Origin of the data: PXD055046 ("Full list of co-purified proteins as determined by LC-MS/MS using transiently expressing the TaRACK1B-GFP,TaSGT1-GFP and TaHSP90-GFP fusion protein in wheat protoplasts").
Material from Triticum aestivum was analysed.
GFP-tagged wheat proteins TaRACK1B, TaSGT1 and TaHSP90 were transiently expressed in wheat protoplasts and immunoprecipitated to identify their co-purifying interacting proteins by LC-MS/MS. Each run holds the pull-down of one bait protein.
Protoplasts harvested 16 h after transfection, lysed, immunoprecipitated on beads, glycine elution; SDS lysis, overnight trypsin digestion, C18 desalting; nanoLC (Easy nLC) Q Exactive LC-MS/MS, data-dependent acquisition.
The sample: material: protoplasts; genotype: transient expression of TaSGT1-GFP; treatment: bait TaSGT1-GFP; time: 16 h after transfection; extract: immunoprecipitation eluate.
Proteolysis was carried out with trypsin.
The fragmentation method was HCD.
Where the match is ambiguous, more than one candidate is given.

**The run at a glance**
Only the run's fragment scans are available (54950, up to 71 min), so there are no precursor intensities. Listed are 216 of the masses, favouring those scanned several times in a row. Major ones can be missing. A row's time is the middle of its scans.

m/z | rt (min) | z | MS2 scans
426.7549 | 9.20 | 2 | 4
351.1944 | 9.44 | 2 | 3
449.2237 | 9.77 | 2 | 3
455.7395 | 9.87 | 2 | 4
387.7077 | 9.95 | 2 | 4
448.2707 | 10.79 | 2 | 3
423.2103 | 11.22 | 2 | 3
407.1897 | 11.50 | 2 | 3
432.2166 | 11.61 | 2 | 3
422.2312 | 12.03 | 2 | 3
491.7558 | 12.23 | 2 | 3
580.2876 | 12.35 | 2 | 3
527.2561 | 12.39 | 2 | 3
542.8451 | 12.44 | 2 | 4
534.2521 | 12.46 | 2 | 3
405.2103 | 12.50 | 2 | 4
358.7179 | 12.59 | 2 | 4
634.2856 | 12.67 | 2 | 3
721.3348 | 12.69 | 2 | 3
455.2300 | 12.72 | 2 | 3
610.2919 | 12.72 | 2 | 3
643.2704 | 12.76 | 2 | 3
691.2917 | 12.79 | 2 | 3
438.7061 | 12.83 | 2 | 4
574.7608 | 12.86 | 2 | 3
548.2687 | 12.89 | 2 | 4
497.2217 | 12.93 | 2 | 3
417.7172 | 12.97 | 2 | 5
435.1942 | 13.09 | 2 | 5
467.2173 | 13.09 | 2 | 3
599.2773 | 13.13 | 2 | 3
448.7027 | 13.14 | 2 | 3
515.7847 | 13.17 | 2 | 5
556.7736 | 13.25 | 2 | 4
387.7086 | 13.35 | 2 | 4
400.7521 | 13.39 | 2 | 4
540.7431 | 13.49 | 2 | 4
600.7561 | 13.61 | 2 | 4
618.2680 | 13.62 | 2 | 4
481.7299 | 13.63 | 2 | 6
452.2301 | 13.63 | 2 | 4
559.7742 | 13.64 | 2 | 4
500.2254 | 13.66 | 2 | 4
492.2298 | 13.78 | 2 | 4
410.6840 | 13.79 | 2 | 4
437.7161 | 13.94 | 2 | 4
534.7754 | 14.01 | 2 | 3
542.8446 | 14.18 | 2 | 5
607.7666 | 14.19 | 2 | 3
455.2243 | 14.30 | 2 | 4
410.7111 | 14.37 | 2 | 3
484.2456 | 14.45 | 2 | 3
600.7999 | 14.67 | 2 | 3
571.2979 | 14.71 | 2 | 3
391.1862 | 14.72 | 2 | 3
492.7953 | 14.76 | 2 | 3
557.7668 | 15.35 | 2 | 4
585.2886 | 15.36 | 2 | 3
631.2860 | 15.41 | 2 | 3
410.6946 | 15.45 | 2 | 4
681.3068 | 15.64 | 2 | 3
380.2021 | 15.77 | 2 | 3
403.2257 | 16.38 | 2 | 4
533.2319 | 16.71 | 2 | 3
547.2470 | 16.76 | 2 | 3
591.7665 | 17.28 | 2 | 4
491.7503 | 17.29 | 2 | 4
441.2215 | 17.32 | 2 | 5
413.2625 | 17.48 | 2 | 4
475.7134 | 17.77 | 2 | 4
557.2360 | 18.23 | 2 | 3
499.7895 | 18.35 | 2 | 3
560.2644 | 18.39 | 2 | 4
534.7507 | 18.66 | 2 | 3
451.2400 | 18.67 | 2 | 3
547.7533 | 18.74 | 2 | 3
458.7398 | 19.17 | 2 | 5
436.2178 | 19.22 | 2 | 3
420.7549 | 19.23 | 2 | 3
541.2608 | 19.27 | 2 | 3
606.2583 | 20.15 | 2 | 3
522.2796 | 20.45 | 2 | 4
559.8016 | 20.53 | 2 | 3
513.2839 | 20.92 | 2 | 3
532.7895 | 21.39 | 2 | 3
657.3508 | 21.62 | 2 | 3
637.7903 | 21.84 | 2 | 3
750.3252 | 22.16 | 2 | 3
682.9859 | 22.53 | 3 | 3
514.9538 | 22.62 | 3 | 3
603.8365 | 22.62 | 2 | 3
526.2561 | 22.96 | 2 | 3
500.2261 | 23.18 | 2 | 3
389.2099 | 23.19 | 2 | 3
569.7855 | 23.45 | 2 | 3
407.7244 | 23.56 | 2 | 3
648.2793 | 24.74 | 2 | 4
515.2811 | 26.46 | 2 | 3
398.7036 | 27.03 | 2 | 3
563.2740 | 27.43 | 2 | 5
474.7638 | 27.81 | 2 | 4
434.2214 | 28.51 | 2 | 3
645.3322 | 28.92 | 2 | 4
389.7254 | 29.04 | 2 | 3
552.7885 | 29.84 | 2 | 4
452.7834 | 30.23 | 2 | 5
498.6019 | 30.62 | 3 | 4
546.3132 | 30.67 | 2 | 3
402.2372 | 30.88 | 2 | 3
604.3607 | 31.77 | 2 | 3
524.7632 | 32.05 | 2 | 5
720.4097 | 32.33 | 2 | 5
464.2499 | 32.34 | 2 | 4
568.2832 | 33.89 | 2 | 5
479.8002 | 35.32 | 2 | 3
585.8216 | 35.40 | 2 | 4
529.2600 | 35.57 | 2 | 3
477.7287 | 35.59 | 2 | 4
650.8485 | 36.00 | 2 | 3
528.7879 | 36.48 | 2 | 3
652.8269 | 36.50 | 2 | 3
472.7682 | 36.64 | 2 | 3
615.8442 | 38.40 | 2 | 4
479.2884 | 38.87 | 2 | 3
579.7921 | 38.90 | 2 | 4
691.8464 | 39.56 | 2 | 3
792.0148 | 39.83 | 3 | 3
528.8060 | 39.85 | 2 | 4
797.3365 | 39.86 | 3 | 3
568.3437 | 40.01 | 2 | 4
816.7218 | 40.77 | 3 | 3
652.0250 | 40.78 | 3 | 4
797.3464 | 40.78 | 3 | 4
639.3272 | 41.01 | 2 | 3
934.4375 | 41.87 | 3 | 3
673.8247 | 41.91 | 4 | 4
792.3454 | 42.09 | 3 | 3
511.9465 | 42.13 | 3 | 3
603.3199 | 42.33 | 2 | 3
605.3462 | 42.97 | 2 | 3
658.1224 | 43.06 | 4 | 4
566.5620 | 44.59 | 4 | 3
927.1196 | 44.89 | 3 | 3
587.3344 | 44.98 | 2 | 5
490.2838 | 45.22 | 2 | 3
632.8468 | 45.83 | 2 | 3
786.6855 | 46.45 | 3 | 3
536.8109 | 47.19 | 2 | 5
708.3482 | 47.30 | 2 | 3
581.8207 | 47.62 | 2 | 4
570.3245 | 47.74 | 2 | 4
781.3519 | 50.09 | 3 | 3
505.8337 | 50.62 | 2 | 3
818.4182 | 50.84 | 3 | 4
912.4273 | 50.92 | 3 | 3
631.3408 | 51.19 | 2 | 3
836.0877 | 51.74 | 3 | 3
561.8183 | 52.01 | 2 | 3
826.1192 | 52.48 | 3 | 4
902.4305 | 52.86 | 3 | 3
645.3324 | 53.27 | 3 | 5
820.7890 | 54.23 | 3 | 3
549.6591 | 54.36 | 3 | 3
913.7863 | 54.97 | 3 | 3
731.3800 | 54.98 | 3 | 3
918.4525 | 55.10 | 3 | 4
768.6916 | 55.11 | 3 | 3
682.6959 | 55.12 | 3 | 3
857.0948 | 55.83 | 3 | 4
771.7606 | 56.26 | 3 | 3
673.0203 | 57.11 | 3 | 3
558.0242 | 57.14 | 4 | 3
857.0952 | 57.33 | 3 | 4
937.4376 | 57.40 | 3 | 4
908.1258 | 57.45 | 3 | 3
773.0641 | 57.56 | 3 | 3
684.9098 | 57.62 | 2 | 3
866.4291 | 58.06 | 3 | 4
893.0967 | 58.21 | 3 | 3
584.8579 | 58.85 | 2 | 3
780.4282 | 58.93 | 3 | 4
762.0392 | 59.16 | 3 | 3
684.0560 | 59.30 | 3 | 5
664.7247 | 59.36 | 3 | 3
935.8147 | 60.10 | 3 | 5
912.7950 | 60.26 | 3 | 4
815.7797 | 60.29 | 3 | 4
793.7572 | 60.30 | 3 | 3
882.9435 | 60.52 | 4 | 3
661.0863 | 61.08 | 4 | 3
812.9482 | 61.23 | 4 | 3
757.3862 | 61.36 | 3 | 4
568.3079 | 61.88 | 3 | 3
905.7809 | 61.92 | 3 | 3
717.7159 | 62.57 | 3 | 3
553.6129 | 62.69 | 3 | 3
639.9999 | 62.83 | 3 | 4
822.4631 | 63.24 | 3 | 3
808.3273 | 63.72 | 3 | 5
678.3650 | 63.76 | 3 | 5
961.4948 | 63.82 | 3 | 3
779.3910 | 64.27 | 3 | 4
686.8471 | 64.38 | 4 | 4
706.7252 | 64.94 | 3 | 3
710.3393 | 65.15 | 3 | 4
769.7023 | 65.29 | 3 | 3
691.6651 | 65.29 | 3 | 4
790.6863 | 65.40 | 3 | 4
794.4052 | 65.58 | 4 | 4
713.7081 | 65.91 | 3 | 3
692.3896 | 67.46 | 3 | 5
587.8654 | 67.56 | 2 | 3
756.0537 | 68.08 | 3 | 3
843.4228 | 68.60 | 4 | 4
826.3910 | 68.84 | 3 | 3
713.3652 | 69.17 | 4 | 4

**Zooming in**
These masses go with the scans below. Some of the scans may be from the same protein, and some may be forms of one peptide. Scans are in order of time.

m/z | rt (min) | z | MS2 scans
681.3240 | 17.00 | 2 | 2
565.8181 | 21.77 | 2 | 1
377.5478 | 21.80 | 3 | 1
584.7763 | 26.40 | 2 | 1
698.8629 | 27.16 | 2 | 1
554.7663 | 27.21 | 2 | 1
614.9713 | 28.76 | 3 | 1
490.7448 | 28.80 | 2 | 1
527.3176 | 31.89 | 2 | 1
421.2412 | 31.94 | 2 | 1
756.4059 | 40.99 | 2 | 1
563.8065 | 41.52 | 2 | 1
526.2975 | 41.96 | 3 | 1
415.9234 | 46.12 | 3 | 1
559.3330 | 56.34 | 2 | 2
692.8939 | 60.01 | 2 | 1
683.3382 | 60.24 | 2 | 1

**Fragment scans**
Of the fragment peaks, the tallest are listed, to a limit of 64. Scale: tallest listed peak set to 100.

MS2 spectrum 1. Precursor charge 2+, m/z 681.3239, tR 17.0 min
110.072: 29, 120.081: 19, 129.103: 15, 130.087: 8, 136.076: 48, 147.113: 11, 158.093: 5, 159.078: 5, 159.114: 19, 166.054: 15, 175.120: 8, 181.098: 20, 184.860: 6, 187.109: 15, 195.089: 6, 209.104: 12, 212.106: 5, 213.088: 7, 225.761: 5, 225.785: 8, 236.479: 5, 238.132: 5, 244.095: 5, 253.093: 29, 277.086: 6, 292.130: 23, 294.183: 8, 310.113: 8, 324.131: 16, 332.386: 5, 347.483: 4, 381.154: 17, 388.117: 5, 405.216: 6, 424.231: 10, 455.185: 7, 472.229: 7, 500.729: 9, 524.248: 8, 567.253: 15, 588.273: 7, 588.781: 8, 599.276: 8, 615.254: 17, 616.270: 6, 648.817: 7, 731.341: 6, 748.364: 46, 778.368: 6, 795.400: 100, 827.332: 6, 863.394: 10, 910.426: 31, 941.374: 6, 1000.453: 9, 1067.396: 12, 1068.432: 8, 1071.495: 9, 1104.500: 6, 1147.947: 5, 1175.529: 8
What it could be:
- SVAGHDPVYSSSR	99%
From: RRM domain-containing protein (CAMPLR22A2D_LOCUS3892, A0A7H4LKY9)
Peak assignments: 175.12 -> y1; 599.28 -> y5; 795.40 -> y7; 910.43 -> y8; 524.25 -> y9^2; 1104.50 -> y10; 1175.53 -> y11; 588.27 -> y11^2; 187.11 -> b2; 567.25 -> b6; 158.09 -> y1-NH3; 778.37 -> y7-NH3; 159.11 -> a2; 310.11 -> GHD internal; 381.15 -> AGHD internal; 110.07 -> immonium H; 136.08 -> immonium Y

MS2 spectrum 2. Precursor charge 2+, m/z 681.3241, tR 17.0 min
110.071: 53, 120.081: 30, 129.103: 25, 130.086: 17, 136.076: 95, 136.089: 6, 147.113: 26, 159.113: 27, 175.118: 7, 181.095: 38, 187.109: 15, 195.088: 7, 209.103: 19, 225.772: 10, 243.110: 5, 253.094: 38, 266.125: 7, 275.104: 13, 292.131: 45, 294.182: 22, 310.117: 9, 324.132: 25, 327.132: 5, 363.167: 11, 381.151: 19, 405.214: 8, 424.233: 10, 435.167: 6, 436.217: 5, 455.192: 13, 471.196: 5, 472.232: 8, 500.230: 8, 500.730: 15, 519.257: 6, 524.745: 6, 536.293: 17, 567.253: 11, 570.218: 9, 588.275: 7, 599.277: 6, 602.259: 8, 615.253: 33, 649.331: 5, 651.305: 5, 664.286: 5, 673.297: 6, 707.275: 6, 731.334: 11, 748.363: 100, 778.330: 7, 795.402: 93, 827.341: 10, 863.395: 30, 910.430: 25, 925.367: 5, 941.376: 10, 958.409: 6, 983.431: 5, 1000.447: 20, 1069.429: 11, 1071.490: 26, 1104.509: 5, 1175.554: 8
The same precursor as scan 1 and at about the same time. Shared peaks include scan 1's b6, y1, y5, y7, y8, y10, y11 and y11^2.
What it could be:
- SVAGHDPVYSSSR	99%
From: RRM domain-containing protein (CAMPLR22A2D_LOCUS3892, A0A7H4LKY9)
Peak assignments: 175.12 -> y1; 436.22 -> y4; 599.28 -> y5; 795.40 -> y7; 910.43 -> y8; 1104.51 -> y10; 1175.55 -> y11; 588.28 -> y11^2; 187.11 -> b2; 567.25 -> b6; 159.11 -> a2; 266.13 -> AGH internal; 310.12 -> GHD internal; 381.15 -> AGHD internal; 110.07 -> immonium H; 136.08 -> immonium Y

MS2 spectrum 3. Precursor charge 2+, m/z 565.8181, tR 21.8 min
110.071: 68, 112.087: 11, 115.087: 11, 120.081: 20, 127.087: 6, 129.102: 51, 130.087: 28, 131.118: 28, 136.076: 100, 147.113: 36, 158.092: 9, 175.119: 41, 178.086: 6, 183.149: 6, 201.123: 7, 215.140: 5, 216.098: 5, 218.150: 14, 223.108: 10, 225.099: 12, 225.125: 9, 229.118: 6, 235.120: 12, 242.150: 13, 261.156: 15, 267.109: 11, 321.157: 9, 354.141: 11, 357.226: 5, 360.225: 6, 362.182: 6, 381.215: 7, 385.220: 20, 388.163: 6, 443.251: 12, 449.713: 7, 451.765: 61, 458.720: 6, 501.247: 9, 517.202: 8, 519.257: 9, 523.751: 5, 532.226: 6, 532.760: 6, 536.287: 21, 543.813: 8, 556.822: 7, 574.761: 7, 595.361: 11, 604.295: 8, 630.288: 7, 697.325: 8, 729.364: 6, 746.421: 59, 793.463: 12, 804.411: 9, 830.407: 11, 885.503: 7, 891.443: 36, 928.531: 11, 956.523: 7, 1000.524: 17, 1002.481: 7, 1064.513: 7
What it could be:
- IDRPLPTYR	98%
From: RRM domain-containing protein (CAMPLR22A2D_LOCUS3892, A0A7H4LKY9)
Peak assignments: 175.12 -> y1; 536.29 -> y4; 746.42 -> y6; 451.77 -> y7^2; 229.12 -> b2; 385.22 -> b3; 595.36 -> b5; 793.46 -> b7; 956.52 -> b8; 158.09 -> y1-NH3; 321.16 -> y2-NH3; 519.26 -> y4-NH3; 885.50 -> y7-NH3; 443.25 -> y7-NH3^2; 1000.52 -> y8-NH3; 201.12 -> a2; 357.23 -> a3; 928.53 -> a8; 112.09 -> immonium R-NH3; 136.08 -> immonium Y
Probable second peptide in the scan: LQSSIDEVNK [z=2] - 147.11 -> y1; 242.15 -> b2; 261.16 -> y2; 360.23 -> y3; 604.30 -> y5; 804.41 -> y7; 891.44 -> y8

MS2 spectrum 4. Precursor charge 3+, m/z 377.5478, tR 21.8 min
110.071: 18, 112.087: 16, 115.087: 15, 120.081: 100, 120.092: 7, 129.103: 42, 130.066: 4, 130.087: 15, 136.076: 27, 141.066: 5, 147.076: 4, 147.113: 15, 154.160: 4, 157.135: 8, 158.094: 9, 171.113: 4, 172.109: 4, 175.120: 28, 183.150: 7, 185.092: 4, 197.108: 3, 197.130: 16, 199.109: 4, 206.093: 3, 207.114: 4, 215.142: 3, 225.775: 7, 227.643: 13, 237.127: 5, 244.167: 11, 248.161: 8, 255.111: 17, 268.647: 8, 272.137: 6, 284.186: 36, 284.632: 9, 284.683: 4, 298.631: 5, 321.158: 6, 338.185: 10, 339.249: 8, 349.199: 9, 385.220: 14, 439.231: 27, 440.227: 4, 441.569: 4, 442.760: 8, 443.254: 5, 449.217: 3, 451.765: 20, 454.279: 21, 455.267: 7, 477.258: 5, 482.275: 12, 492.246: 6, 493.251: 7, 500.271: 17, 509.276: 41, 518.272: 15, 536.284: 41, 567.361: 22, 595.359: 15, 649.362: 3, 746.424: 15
The same neutral mass as scan 3, in a different charge state and at about the same time. The peaks in common include scan 3's b3, b5, y1, y4, y6 and y7^2.
What it could be:
- IDRPLPTYR	99%
From: RRM domain-containing protein (CAMPLR22A2D_LOCUS3892, A0A7H4LKY9)
Peak assignments: 175.12 -> y1; 338.19 -> y2; 439.23 -> y3; 536.28 -> y4; 268.65 -> y4^2; 649.36 -> y5; 746.42 -> y6; 451.77 -> y7^2; 509.28 -> y8^2; 385.22 -> b3; 482.28 -> b4; 595.36 -> b5; 158.09 -> y1-NH3; 321.16 -> y2-NH3; 518.27 -> y4-H2O; 442.76 -> y7-H2O^2; 443.25 -> y7-NH3^2; 500.27 -> y8-H2O^2; 454.28 -> a4; 567.36 -> a5; 112.09 -> immonium R-NH3; 136.08 -> immonium Y

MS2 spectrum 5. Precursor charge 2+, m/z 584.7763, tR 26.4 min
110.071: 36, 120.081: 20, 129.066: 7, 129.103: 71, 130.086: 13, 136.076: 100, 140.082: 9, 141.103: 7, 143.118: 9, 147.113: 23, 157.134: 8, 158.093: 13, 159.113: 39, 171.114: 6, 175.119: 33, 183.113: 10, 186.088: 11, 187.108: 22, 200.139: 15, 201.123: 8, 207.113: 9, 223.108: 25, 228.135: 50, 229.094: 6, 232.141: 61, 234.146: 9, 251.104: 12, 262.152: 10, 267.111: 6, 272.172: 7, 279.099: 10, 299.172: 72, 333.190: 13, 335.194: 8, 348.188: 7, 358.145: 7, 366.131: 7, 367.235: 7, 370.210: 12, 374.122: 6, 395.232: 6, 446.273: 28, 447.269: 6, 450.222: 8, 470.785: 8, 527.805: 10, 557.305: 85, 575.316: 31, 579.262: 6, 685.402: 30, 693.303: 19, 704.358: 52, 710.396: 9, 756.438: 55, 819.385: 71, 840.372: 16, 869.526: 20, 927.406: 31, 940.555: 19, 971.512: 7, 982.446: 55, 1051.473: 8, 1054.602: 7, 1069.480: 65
What it could be:
- VSYDEELASR	99%
From: Aminopeptidase (CFC21_092465, A0A9R1LIL0)
Peak assignments: 175.12 -> y1; 262.15 -> y2; 333.19 -> y3; 446.27 -> y4; 575.32 -> y5; 704.36 -> y6; 819.39 -> y7; 982.45 -> y8; 1069.48 -> y9; 187.11 -> b2; 158.09 -> y1-NH3; 557.31 -> y5-H2O; 1051.47 -> y9-H2O; 159.11 -> a2; 223.11 -> SY-CO internal; 251.10 -> SY internal; 279.10 -> YD internal; 366.13 -> SYD internal; 374.12 -> DEE internal; 136.08 -> immonium Y

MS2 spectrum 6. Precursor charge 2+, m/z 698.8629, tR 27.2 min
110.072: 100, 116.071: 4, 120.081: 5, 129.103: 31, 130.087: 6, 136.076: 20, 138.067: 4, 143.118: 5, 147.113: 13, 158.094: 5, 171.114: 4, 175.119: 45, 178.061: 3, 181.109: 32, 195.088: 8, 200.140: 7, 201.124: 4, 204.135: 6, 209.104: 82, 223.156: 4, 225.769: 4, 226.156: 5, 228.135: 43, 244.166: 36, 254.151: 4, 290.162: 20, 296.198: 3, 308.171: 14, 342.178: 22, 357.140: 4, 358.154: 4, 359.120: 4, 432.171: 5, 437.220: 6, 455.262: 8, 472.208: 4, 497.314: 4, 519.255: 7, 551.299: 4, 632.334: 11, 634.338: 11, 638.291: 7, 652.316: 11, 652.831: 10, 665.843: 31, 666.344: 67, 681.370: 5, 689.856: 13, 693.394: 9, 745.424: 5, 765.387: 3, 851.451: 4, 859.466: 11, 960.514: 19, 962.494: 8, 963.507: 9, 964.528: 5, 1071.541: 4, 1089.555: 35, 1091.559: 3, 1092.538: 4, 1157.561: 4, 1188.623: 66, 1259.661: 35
What it could be:
- HAVETNILSAADR	99%
From: Aminopeptidase (CFC21_092465, A0A9R1LIL0)
Peak assignments: 175.12 -> y1; 519.26 -> y5; 632.33 -> y6; 745.42 -> y7; 859.47 -> y8; 960.51 -> y9; 1089.56 -> y10; 1188.62 -> y11; 1259.66 -> y12; 209.10 -> b2; 308.17 -> b3; 437.22 -> b4; 652.32 -> b6; 765.39 -> b7; 158.09 -> y1-NH3; 1071.54 -> y10-H2O; 290.16 -> b3-H2O; 181.11 -> a2; 689.86 -> parent-H2O^2; 143.12 -> AV-CO internal; 171.11 -> AV internal; 200.14 -> NI-CO internal; 201.12 -> LS internal; 228.14 -> NI internal; 110.07 -> immonium H

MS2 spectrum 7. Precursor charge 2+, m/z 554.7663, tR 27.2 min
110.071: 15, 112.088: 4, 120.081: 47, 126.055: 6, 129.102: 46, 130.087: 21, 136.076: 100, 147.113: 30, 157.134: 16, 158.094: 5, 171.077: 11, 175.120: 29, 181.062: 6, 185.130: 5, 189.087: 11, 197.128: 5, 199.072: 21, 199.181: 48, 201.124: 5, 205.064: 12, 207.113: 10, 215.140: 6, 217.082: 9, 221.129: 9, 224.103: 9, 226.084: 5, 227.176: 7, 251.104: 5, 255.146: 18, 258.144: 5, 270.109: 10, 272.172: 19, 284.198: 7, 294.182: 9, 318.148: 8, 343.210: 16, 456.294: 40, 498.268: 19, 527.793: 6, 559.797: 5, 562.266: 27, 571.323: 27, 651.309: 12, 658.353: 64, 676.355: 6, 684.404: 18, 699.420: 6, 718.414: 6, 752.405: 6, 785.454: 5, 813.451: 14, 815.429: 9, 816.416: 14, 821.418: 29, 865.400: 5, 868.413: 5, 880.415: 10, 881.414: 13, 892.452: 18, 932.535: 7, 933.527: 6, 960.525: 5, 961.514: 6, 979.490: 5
What it could be:
- ESAYSDLAPR	99%
From: RRM domain-containing protein (CAMPLR22A2D_LOCUS3892, A0A7H4LKY9)
Peak assignments: 175.12 -> y1; 272.17 -> y2; 343.21 -> y3; 456.29 -> y4; 571.32 -> y5; 658.35 -> y6; 821.42 -> y7; 892.45 -> y8; 979.49 -> y9; 217.08 -> b2; 158.09 -> y1-NH3; 255.15 -> y2-NH3; 199.07 -> b2-H2O; 270.11 -> b3-H2O; 189.09 -> a2; 157.13 -> LA-CO internal; 185.13 -> LA internal; 251.10 -> YS internal; 112.09 -> immonium R-NH3; 136.08 -> immonium Y

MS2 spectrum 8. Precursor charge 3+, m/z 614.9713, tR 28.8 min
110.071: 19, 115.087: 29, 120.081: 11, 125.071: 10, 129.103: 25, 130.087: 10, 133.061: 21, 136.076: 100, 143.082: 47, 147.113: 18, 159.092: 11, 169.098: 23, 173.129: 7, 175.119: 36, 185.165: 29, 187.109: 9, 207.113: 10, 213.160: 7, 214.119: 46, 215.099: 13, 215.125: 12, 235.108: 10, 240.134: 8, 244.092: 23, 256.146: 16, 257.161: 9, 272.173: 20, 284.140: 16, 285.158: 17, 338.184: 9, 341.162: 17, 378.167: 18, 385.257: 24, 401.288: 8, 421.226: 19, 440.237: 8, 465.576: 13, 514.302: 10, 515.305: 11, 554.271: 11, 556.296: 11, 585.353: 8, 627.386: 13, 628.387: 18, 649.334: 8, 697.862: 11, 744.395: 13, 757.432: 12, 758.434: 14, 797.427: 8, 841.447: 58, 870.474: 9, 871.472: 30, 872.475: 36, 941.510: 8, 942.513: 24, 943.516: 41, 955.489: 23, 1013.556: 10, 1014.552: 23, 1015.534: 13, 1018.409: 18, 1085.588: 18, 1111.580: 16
What it could be:
- VDYAPWGVNPPHTHPR	99%
From: Germin-like protein (LOC123066652, A0A9R1FRV5)
Peak assignments: 175.12 -> y1; 272.17 -> y2; 744.40 -> y6; 841.45 -> y7; 421.23 -> y7^2; 955.49 -> y8; 1111.58 -> y10; 556.30 -> y10^2; 649.33 -> y11^2; 697.86 -> y12^2; 378.17 -> b3; 187.11 -> a2; 341.16 -> PWG internal; 554.27 -> PWGVN internal; 110.07 -> immonium H; 136.08 -> immonium Y; 159.09 -> immonium W

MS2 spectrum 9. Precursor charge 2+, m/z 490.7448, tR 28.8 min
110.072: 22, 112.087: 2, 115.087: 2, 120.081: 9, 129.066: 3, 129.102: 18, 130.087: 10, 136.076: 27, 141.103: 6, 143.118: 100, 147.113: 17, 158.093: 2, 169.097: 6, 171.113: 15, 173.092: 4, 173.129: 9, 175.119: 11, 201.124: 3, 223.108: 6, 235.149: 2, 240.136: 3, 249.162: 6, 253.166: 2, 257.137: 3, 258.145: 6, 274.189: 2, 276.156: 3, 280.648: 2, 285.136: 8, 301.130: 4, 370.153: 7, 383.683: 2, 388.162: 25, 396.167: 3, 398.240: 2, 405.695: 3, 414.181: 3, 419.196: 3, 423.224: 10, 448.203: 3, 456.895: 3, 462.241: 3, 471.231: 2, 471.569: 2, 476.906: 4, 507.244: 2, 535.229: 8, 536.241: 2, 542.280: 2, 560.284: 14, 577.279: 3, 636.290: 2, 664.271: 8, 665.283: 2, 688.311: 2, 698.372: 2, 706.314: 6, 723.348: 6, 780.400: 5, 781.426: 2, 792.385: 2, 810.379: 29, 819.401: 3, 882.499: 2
What it could be:
- AVSYHFEK	99%
From: NAC domain-containing protein (LOC123123809, A0A3B6N2J0)
Peak assignments: 147.11 -> y1; 276.16 -> y2; 423.22 -> y3; 560.28 -> y4; 280.65 -> y4^2; 723.35 -> y5; 810.38 -> y6; 405.70 -> y6^2; 171.11 -> b2; 258.15 -> b3; 129.10 -> y1-H2O; 130.09 -> y1-NH3; 706.31 -> y5-NH3; 240.14 -> b3-H2O; 143.12 -> a2; 285.14 -> HF internal; 301.13 -> YH internal; 370.15 -> SYH-H2O internal; 388.16 -> SYH internal; 396.17 -> HFE-H2O internal; 414.18 -> HFE internal; 535.23 -> SYHF internal; 110.07 -> immonium H; 120.08 -> immonium F; 136.08 -> immonium Y

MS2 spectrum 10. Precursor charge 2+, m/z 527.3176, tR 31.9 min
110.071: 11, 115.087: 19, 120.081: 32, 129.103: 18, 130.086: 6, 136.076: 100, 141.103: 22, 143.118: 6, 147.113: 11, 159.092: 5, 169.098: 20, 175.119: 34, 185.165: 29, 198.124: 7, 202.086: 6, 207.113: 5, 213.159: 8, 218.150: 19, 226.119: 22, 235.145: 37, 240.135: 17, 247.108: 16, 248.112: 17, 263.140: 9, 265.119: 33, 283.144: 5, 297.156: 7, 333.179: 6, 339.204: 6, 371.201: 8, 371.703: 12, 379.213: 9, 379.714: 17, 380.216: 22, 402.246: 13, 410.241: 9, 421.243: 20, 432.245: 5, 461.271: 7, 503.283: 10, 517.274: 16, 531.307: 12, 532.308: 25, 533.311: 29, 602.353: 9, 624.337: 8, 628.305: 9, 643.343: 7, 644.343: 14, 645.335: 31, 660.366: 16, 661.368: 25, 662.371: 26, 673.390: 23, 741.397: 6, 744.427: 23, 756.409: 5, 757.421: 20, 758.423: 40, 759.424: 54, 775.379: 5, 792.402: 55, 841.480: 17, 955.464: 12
What it could be:
- LVPAAVAVDAK	99%
From: 14-3-3 domain-containing protein (LOC123167873, A0A3B6TRP9)
Peak assignments: 147.11 -> y1; 218.15 -> y2; 333.18 -> y3; 432.25 -> y4; 503.28 -> y5; 602.35 -> y6; 673.39 -> y7; 744.43 -> y8; 841.48 -> y9; 421.24 -> y9^2; 213.16 -> b2; 129.10 -> y1-H2O; 130.09 -> y1-NH3; 185.17 -> a2

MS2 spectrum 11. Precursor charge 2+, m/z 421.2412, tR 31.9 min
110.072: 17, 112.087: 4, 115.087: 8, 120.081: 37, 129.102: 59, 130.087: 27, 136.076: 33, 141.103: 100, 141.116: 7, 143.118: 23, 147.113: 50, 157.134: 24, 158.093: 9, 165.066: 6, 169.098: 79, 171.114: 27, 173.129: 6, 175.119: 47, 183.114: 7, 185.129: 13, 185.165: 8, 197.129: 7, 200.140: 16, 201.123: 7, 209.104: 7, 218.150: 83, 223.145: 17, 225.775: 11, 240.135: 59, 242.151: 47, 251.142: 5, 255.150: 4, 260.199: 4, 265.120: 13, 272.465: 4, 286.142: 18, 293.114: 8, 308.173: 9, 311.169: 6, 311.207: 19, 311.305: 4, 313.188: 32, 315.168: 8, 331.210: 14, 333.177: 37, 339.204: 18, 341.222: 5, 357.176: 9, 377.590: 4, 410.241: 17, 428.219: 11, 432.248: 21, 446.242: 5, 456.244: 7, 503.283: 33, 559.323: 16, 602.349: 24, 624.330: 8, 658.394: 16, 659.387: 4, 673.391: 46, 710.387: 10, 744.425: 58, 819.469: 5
Compared with scan 10, the neutral mass is about 212.15 Da lighter. Shared peaks include that scan's y1, y2, y3, y4, y5, y6, y7 and y8.
What it could be:
- PAAVAVDAK	99%
From: 14-3-3 domain-containing protein (LOC123167873, A0A3B6TRP9)
Peak assignments: 147.11 -> y1; 218.15 -> y2; 333.18 -> y3; 432.25 -> y4; 503.28 -> y5; 602.35 -> y6; 673.39 -> y7; 744.43 -> y8; 169.10 -> b2; 240.14 -> b3; 339.20 -> b4; 410.24 -> b5; 129.10 -> y1-H2O; 130.09 -> y1-NH3; 200.14 -> y2-H2O; 201.12 -> y2-NH3; 315.17 -> y3-H2O; 141.10 -> a2; 311.21 -> a4; 143.12 -> AV-CO internal; 171.11 -> AV internal; 242.15 -> AAV internal; 286.14 -> AVD internal; 313.19 -> AAVA internal; 341.22 -> AVAV internal; 357.18 -> AVDA internal

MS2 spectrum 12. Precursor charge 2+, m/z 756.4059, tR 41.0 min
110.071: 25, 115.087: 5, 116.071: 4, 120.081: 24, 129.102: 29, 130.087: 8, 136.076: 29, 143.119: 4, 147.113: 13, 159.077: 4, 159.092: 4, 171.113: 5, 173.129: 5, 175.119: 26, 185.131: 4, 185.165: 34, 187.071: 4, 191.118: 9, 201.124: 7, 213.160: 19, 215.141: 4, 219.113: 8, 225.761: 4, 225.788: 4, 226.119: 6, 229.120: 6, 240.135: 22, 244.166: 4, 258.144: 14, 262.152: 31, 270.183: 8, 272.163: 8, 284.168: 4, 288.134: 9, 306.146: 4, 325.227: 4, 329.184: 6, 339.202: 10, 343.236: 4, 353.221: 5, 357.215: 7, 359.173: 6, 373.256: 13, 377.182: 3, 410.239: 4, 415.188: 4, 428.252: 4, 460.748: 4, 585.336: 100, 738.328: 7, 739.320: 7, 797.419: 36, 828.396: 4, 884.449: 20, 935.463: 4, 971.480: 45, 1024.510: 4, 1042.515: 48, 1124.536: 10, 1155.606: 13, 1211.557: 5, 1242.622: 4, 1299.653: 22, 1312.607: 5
What it could be:
- VLGSLASSPDPDVVR	99%
From: Aminopeptidase (CFC21_092465, A0A9R1LIL0)
Peak assignments: 175.12 -> y1; 373.26 -> y3; 585.34 -> y5; 797.42 -> y7; 884.45 -> y8; 971.48 -> y9; 1042.52 -> y10; 1155.61 -> y11; 1242.62 -> y12; 1299.65 -> y13; 213.16 -> b2; 270.18 -> b3; 357.22 -> b4; 1024.51 -> y10-H2O; 339.20 -> b4-H2O; 185.17 -> a2; 143.12 -> LG-CO internal; 159.08 -> AS internal; 171.11 -> LG internal; 173.13 -> SL-CO internal; 185.13 -> LA internal; 201.12 -> SL internal; 240.14 -> LGS-H2O internal; 258.14 -> LGS internal; 272.16 -> SLA internal; 329.18 -> GSLA internal

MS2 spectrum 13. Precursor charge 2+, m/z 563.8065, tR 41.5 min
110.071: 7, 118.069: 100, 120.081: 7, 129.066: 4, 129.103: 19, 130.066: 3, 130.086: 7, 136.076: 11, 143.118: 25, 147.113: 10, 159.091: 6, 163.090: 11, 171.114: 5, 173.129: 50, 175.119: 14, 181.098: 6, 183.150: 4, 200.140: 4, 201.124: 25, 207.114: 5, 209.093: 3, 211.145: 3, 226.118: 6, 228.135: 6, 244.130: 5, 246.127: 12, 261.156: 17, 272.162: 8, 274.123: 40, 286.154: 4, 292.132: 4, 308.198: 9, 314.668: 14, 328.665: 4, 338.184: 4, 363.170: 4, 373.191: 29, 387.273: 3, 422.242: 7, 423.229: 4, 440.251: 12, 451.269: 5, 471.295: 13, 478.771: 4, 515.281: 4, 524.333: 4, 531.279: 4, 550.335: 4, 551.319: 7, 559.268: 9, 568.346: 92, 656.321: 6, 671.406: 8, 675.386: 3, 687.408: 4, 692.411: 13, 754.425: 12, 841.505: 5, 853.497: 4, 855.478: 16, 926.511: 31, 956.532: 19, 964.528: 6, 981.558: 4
What it could be: unassigned

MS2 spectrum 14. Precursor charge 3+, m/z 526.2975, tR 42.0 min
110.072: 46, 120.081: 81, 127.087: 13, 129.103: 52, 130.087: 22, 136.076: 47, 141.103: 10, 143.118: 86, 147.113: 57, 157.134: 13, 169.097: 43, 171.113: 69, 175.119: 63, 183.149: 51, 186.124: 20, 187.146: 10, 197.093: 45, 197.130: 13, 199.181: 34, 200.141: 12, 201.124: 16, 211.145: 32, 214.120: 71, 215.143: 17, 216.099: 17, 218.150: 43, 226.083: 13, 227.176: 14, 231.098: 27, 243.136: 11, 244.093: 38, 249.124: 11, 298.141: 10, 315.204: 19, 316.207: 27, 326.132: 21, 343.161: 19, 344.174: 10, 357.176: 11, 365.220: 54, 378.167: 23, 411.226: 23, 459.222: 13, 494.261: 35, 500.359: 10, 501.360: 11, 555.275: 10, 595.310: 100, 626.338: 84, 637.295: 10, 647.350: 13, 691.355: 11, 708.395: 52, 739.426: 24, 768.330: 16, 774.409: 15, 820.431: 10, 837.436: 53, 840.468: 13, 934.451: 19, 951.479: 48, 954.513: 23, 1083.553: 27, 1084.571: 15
What it could be:
- AVLPLENTLGGSIHR	99%
From: a variant or close relative of Arogenate dehydratase (CAMPLR22A2D_LOCUS680, A0A7H4LBU8)
Peak assignments: 175.12 -> y1; 626.34 -> y6; 739.43 -> y7; 840.47 -> y8; 954.51 -> y9; 1083.55 -> y10; 647.35 -> y12^2; 171.11 -> b2; 143.12 -> a2; 357.18 -> LEN internal; 555.28 -> PLENT internal; 110.07 -> immonium H

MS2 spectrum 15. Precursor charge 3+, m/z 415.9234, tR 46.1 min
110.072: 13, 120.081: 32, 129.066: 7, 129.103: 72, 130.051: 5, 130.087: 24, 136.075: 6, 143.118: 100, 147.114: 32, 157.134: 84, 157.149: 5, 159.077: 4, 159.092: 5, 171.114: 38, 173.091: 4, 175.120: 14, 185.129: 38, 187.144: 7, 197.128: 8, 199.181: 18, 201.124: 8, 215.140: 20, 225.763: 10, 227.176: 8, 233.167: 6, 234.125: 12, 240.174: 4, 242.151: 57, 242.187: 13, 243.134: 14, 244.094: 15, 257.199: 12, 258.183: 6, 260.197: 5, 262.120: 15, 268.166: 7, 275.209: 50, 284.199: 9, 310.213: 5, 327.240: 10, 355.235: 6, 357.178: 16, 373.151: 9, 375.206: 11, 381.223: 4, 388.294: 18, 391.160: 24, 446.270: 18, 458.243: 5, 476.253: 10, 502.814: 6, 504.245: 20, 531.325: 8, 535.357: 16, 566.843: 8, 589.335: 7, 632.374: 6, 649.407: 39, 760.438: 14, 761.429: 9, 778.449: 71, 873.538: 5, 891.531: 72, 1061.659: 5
What it could be:
- LAGLLENFIKK	99%
From: Translation initiation factor eIF5 (CFC21_087351, A0A9R1LAF1)
Peak assignments: 147.11 -> y1; 275.21 -> y2; 388.29 -> y3; 535.36 -> y4; 649.41 -> y5; 778.45 -> y6; 891.53 -> y7; 446.27 -> y7^2; 502.81 -> y8^2; 531.33 -> y9^2; 566.84 -> y10^2; 185.13 -> b2; 242.15 -> b3; 355.24 -> b4; 129.10 -> y1-H2O; 130.09 -> y1-NH3; 257.20 -> y2-H2O; 258.18 -> y2-NH3; 632.37 -> y5-NH3; 760.44 -> y6-H2O; 761.43 -> y6-NH3; 157.13 -> a2; 327.24 -> a4; 129.07 -> AG internal; 143.12 -> GL-CO internal; 171.11 -> GL internal; 199.18 -> LL-CO internal; 215.14 -> LE-CO internal; 227.18 -> LL internal; 234.13 -> NF-CO internal; 242.19 -> IK internal; 243.13 -> LE internal; 244.09 -> EN internal; 262.12 -> NF internal; 284.20 -> GLL internal; 357.18 -> LEN internal; 373.15 -> ENF-H2O internal; 375.21 -> NFI internal; 391.16 -> ENF internal; 504.25 -> LENF internal; 120.08 -> immonium F

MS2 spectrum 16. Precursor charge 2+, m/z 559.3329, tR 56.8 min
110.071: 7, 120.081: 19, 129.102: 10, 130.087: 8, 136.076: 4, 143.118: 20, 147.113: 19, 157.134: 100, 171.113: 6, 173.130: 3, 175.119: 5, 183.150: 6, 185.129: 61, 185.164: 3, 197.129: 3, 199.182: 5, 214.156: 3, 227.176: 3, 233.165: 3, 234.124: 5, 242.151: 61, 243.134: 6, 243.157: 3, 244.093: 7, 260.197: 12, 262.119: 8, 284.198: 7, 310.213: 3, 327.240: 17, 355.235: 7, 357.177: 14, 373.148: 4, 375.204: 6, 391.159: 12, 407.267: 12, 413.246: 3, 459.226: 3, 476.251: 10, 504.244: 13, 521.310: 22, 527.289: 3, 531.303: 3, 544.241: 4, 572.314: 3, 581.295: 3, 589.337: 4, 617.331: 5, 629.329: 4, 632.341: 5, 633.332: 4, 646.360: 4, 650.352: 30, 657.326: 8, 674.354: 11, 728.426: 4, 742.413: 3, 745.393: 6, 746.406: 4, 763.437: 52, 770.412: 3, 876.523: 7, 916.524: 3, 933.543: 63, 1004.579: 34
Relative to scan 15, the neutral mass is about 128.10 Da lighter. Recurring here: scan 15's b2, b3, b4 and y1. Moved by the same mass: scan 15's y3 to 260.20 (y2 here), y4 to 407.27 (y3 here), y5 to 521.31 (y4 here), y6 to 650.35 (y5 here), y7 to 763.44 (y6 here).
What it could be:
- LAGLLENFIK	99%
From: Translation initiation factor eIF5 (CFC21_087351, A0A9R1LAF1)
Peak assignments: 147.11 -> y1; 260.20 -> y2; 407.27 -> y3; 521.31 -> y4; 650.35 -> y5; 763.44 -> y6; 876.52 -> y7; 933.54 -> y8; 1004.58 -> y9; 185.13 -> b2; 242.15 -> b3; 355.24 -> b4; 129.10 -> y1-H2O; 130.09 -> y1-NH3; 632.34 -> y5-H2O; 633.33 -> y5-NH3; 746.41 -> y6-NH3; 916.52 -> y8-NH3; 157.13 -> a2; 214.16 -> a3; 327.24 -> a4; 143.12 -> GL-CO internal; 171.11 -> GL internal; 199.18 -> LL-CO internal; 227.18 -> LL internal; 234.12 -> NF-CO internal; 243.13 -> LE internal; 244.09 -> EN internal; 262.12 -> NF internal; 284.20 -> GLL internal; 357.18 -> LEN internal; 373.15 -> ENF-H2O internal; 375.20 -> NFI internal; 391.16 -> ENF internal; 504.24 -> LENF internal; 120.08 -> immonium F

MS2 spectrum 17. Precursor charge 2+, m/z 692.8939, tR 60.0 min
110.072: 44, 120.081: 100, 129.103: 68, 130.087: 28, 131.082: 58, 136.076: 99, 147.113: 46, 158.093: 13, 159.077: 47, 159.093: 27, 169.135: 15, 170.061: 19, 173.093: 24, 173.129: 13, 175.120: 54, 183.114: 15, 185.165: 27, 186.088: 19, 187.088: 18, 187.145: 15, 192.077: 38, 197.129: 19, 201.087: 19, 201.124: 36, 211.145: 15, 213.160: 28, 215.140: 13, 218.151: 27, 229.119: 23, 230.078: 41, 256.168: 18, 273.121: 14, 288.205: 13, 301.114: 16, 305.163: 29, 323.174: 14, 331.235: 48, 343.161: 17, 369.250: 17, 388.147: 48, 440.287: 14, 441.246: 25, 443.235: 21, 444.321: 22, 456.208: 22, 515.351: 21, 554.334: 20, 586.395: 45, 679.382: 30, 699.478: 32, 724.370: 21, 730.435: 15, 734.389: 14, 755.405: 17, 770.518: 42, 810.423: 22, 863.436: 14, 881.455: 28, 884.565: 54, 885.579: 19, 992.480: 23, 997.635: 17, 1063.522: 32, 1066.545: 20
What it could be:
- SANDLNAIAAILAK	99%
From: Transcription factor 25 (CFC21_078558, A0A9R1L107)
Peak assignments: 147.11 -> y1; 218.15 -> y2; 331.24 -> y3; 444.32 -> y4; 515.35 -> y5; 586.40 -> y6; 699.48 -> y7; 770.52 -> y8; 884.57 -> y9; 997.64 -> y10; 159.08 -> b2; 273.12 -> b3; 388.15 -> b4; 129.10 -> y1-H2O; 130.09 -> y1-NH3; 201.12 -> y2-NH3; 131.08 -> a2; 256.17 -> AIA internal; 301.11 -> AND internal; 343.16 -> NDL internal; 369.25 -> IAAI internal

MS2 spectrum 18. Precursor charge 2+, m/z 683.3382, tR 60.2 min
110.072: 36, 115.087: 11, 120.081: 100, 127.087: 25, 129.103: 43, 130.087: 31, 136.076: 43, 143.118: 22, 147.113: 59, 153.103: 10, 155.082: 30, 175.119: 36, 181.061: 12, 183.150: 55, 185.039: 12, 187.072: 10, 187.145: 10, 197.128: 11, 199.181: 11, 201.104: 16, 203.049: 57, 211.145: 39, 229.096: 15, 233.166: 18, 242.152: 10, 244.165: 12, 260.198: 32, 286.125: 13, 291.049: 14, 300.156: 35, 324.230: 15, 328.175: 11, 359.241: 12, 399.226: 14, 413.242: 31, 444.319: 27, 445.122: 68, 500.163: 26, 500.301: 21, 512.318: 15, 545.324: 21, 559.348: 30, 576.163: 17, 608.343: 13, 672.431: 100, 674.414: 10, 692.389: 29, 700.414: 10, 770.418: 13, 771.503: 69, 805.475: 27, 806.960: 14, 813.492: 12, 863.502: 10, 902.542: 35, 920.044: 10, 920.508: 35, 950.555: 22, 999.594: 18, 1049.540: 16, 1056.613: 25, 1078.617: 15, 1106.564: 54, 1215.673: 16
What it could be:
- AGMGEDLFWAIR	90%
From: FAD-binding PCMH-type domain-containing protein (A0A3B6DNC6)
Peak assignments: 175.12 -> y1; 359.24 -> y3; 545.32 -> y4; 692.39 -> y5; 805.48 -> y6; 920.51 -> y7; 1049.54 -> y8; 1106.56 -> y9; 120.08 -> immonium F

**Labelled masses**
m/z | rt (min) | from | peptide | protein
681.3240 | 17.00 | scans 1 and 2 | SVAGHDPVYSSSR | RRM domain-containing protein (A0A7H4LKY9)
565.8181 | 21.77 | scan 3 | IDRPLPTYR | RRM domain-containing protein (A0A7H4LKY9)
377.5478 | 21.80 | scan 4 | IDRPLPTYR | RRM domain-containing protein (A0A7H4LKY9)
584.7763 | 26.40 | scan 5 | VSYDEELASR | Aminopeptidase (A0A9R1LIL0)
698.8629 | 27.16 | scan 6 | HAVETNILSAADR | Aminopeptidase (A0A9R1LIL0)
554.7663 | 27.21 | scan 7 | ESAYSDLAPR | RRM domain-containing protein (A0A7H4LKY9)
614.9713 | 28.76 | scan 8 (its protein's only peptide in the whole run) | VDYAPWGVNPPHTHPR | Germin-like protein (A0A9R1FRV5) (rests on one peptide)
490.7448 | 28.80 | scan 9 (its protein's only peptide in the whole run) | AVSYHFEK | NAC domain-containing protein (A0A3B6N2J0) (rests on one peptide)
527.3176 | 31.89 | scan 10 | LVPAAVAVDAK | 14-3-3 domain-containing protein (A0A3B6TRP9)
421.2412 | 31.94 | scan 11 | PAAVAVDAK | 14-3-3 domain-containing protein (A0A3B6TRP9)
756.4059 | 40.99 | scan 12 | VLGSLASSPDPDVVR | Aminopeptidase (A0A9R1LIL0)
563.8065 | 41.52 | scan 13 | unlabelled | -
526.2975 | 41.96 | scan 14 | AVLPLENTLGGSIHR | a variant or close relative of Arogenate dehydratase (A0A7H4LBU8)
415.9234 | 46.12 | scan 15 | LAGLLENFIKK | Translation initiation factor eIF5 (A0A9R1LAF1)
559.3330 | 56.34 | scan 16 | LAGLLENFIK | Translation initiation factor eIF5 (A0A9R1LAF1)
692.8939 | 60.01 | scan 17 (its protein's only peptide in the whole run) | SANDLNAIAAILAK | Transcription factor 25 (A0A9R1L107) (rests on one peptide)
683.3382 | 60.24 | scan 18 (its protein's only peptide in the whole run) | AGMGEDLFWAIR | FAD-binding PCMH-type domain-containing protein (A0A3B6DNC6) (rests on one peptide)

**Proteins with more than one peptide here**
- Scans 1, 2, 3, 4 and 7: 3 peptides of RRM domain-containing protein (CAMPLR22A2D_LOCUS3892, A0A7H4LKY9). These scans cover residues 595-604, 624-632 and 702-714 of its 796 residues.
- Scans 5, 6 and 12: 3 peptides of Aminopeptidase (CFC21_092465, A0A9R1LIL0). These scans cover residues 547-556, 559-571 and 742-756 of its 877 residues.
- Scans 10 and 11: 2 peptides of 14-3-3 domain-containing protein (LOC123167873, A0A3B6TRP9). These scans cover residues 116-126 of its 261 residues.
- Scans 15 and 16: 2 peptides of Translation initiation factor eIF5 (CFC21_087351, A0A9R1LAF1). These scans cover residues 87-97 of its 454 residues.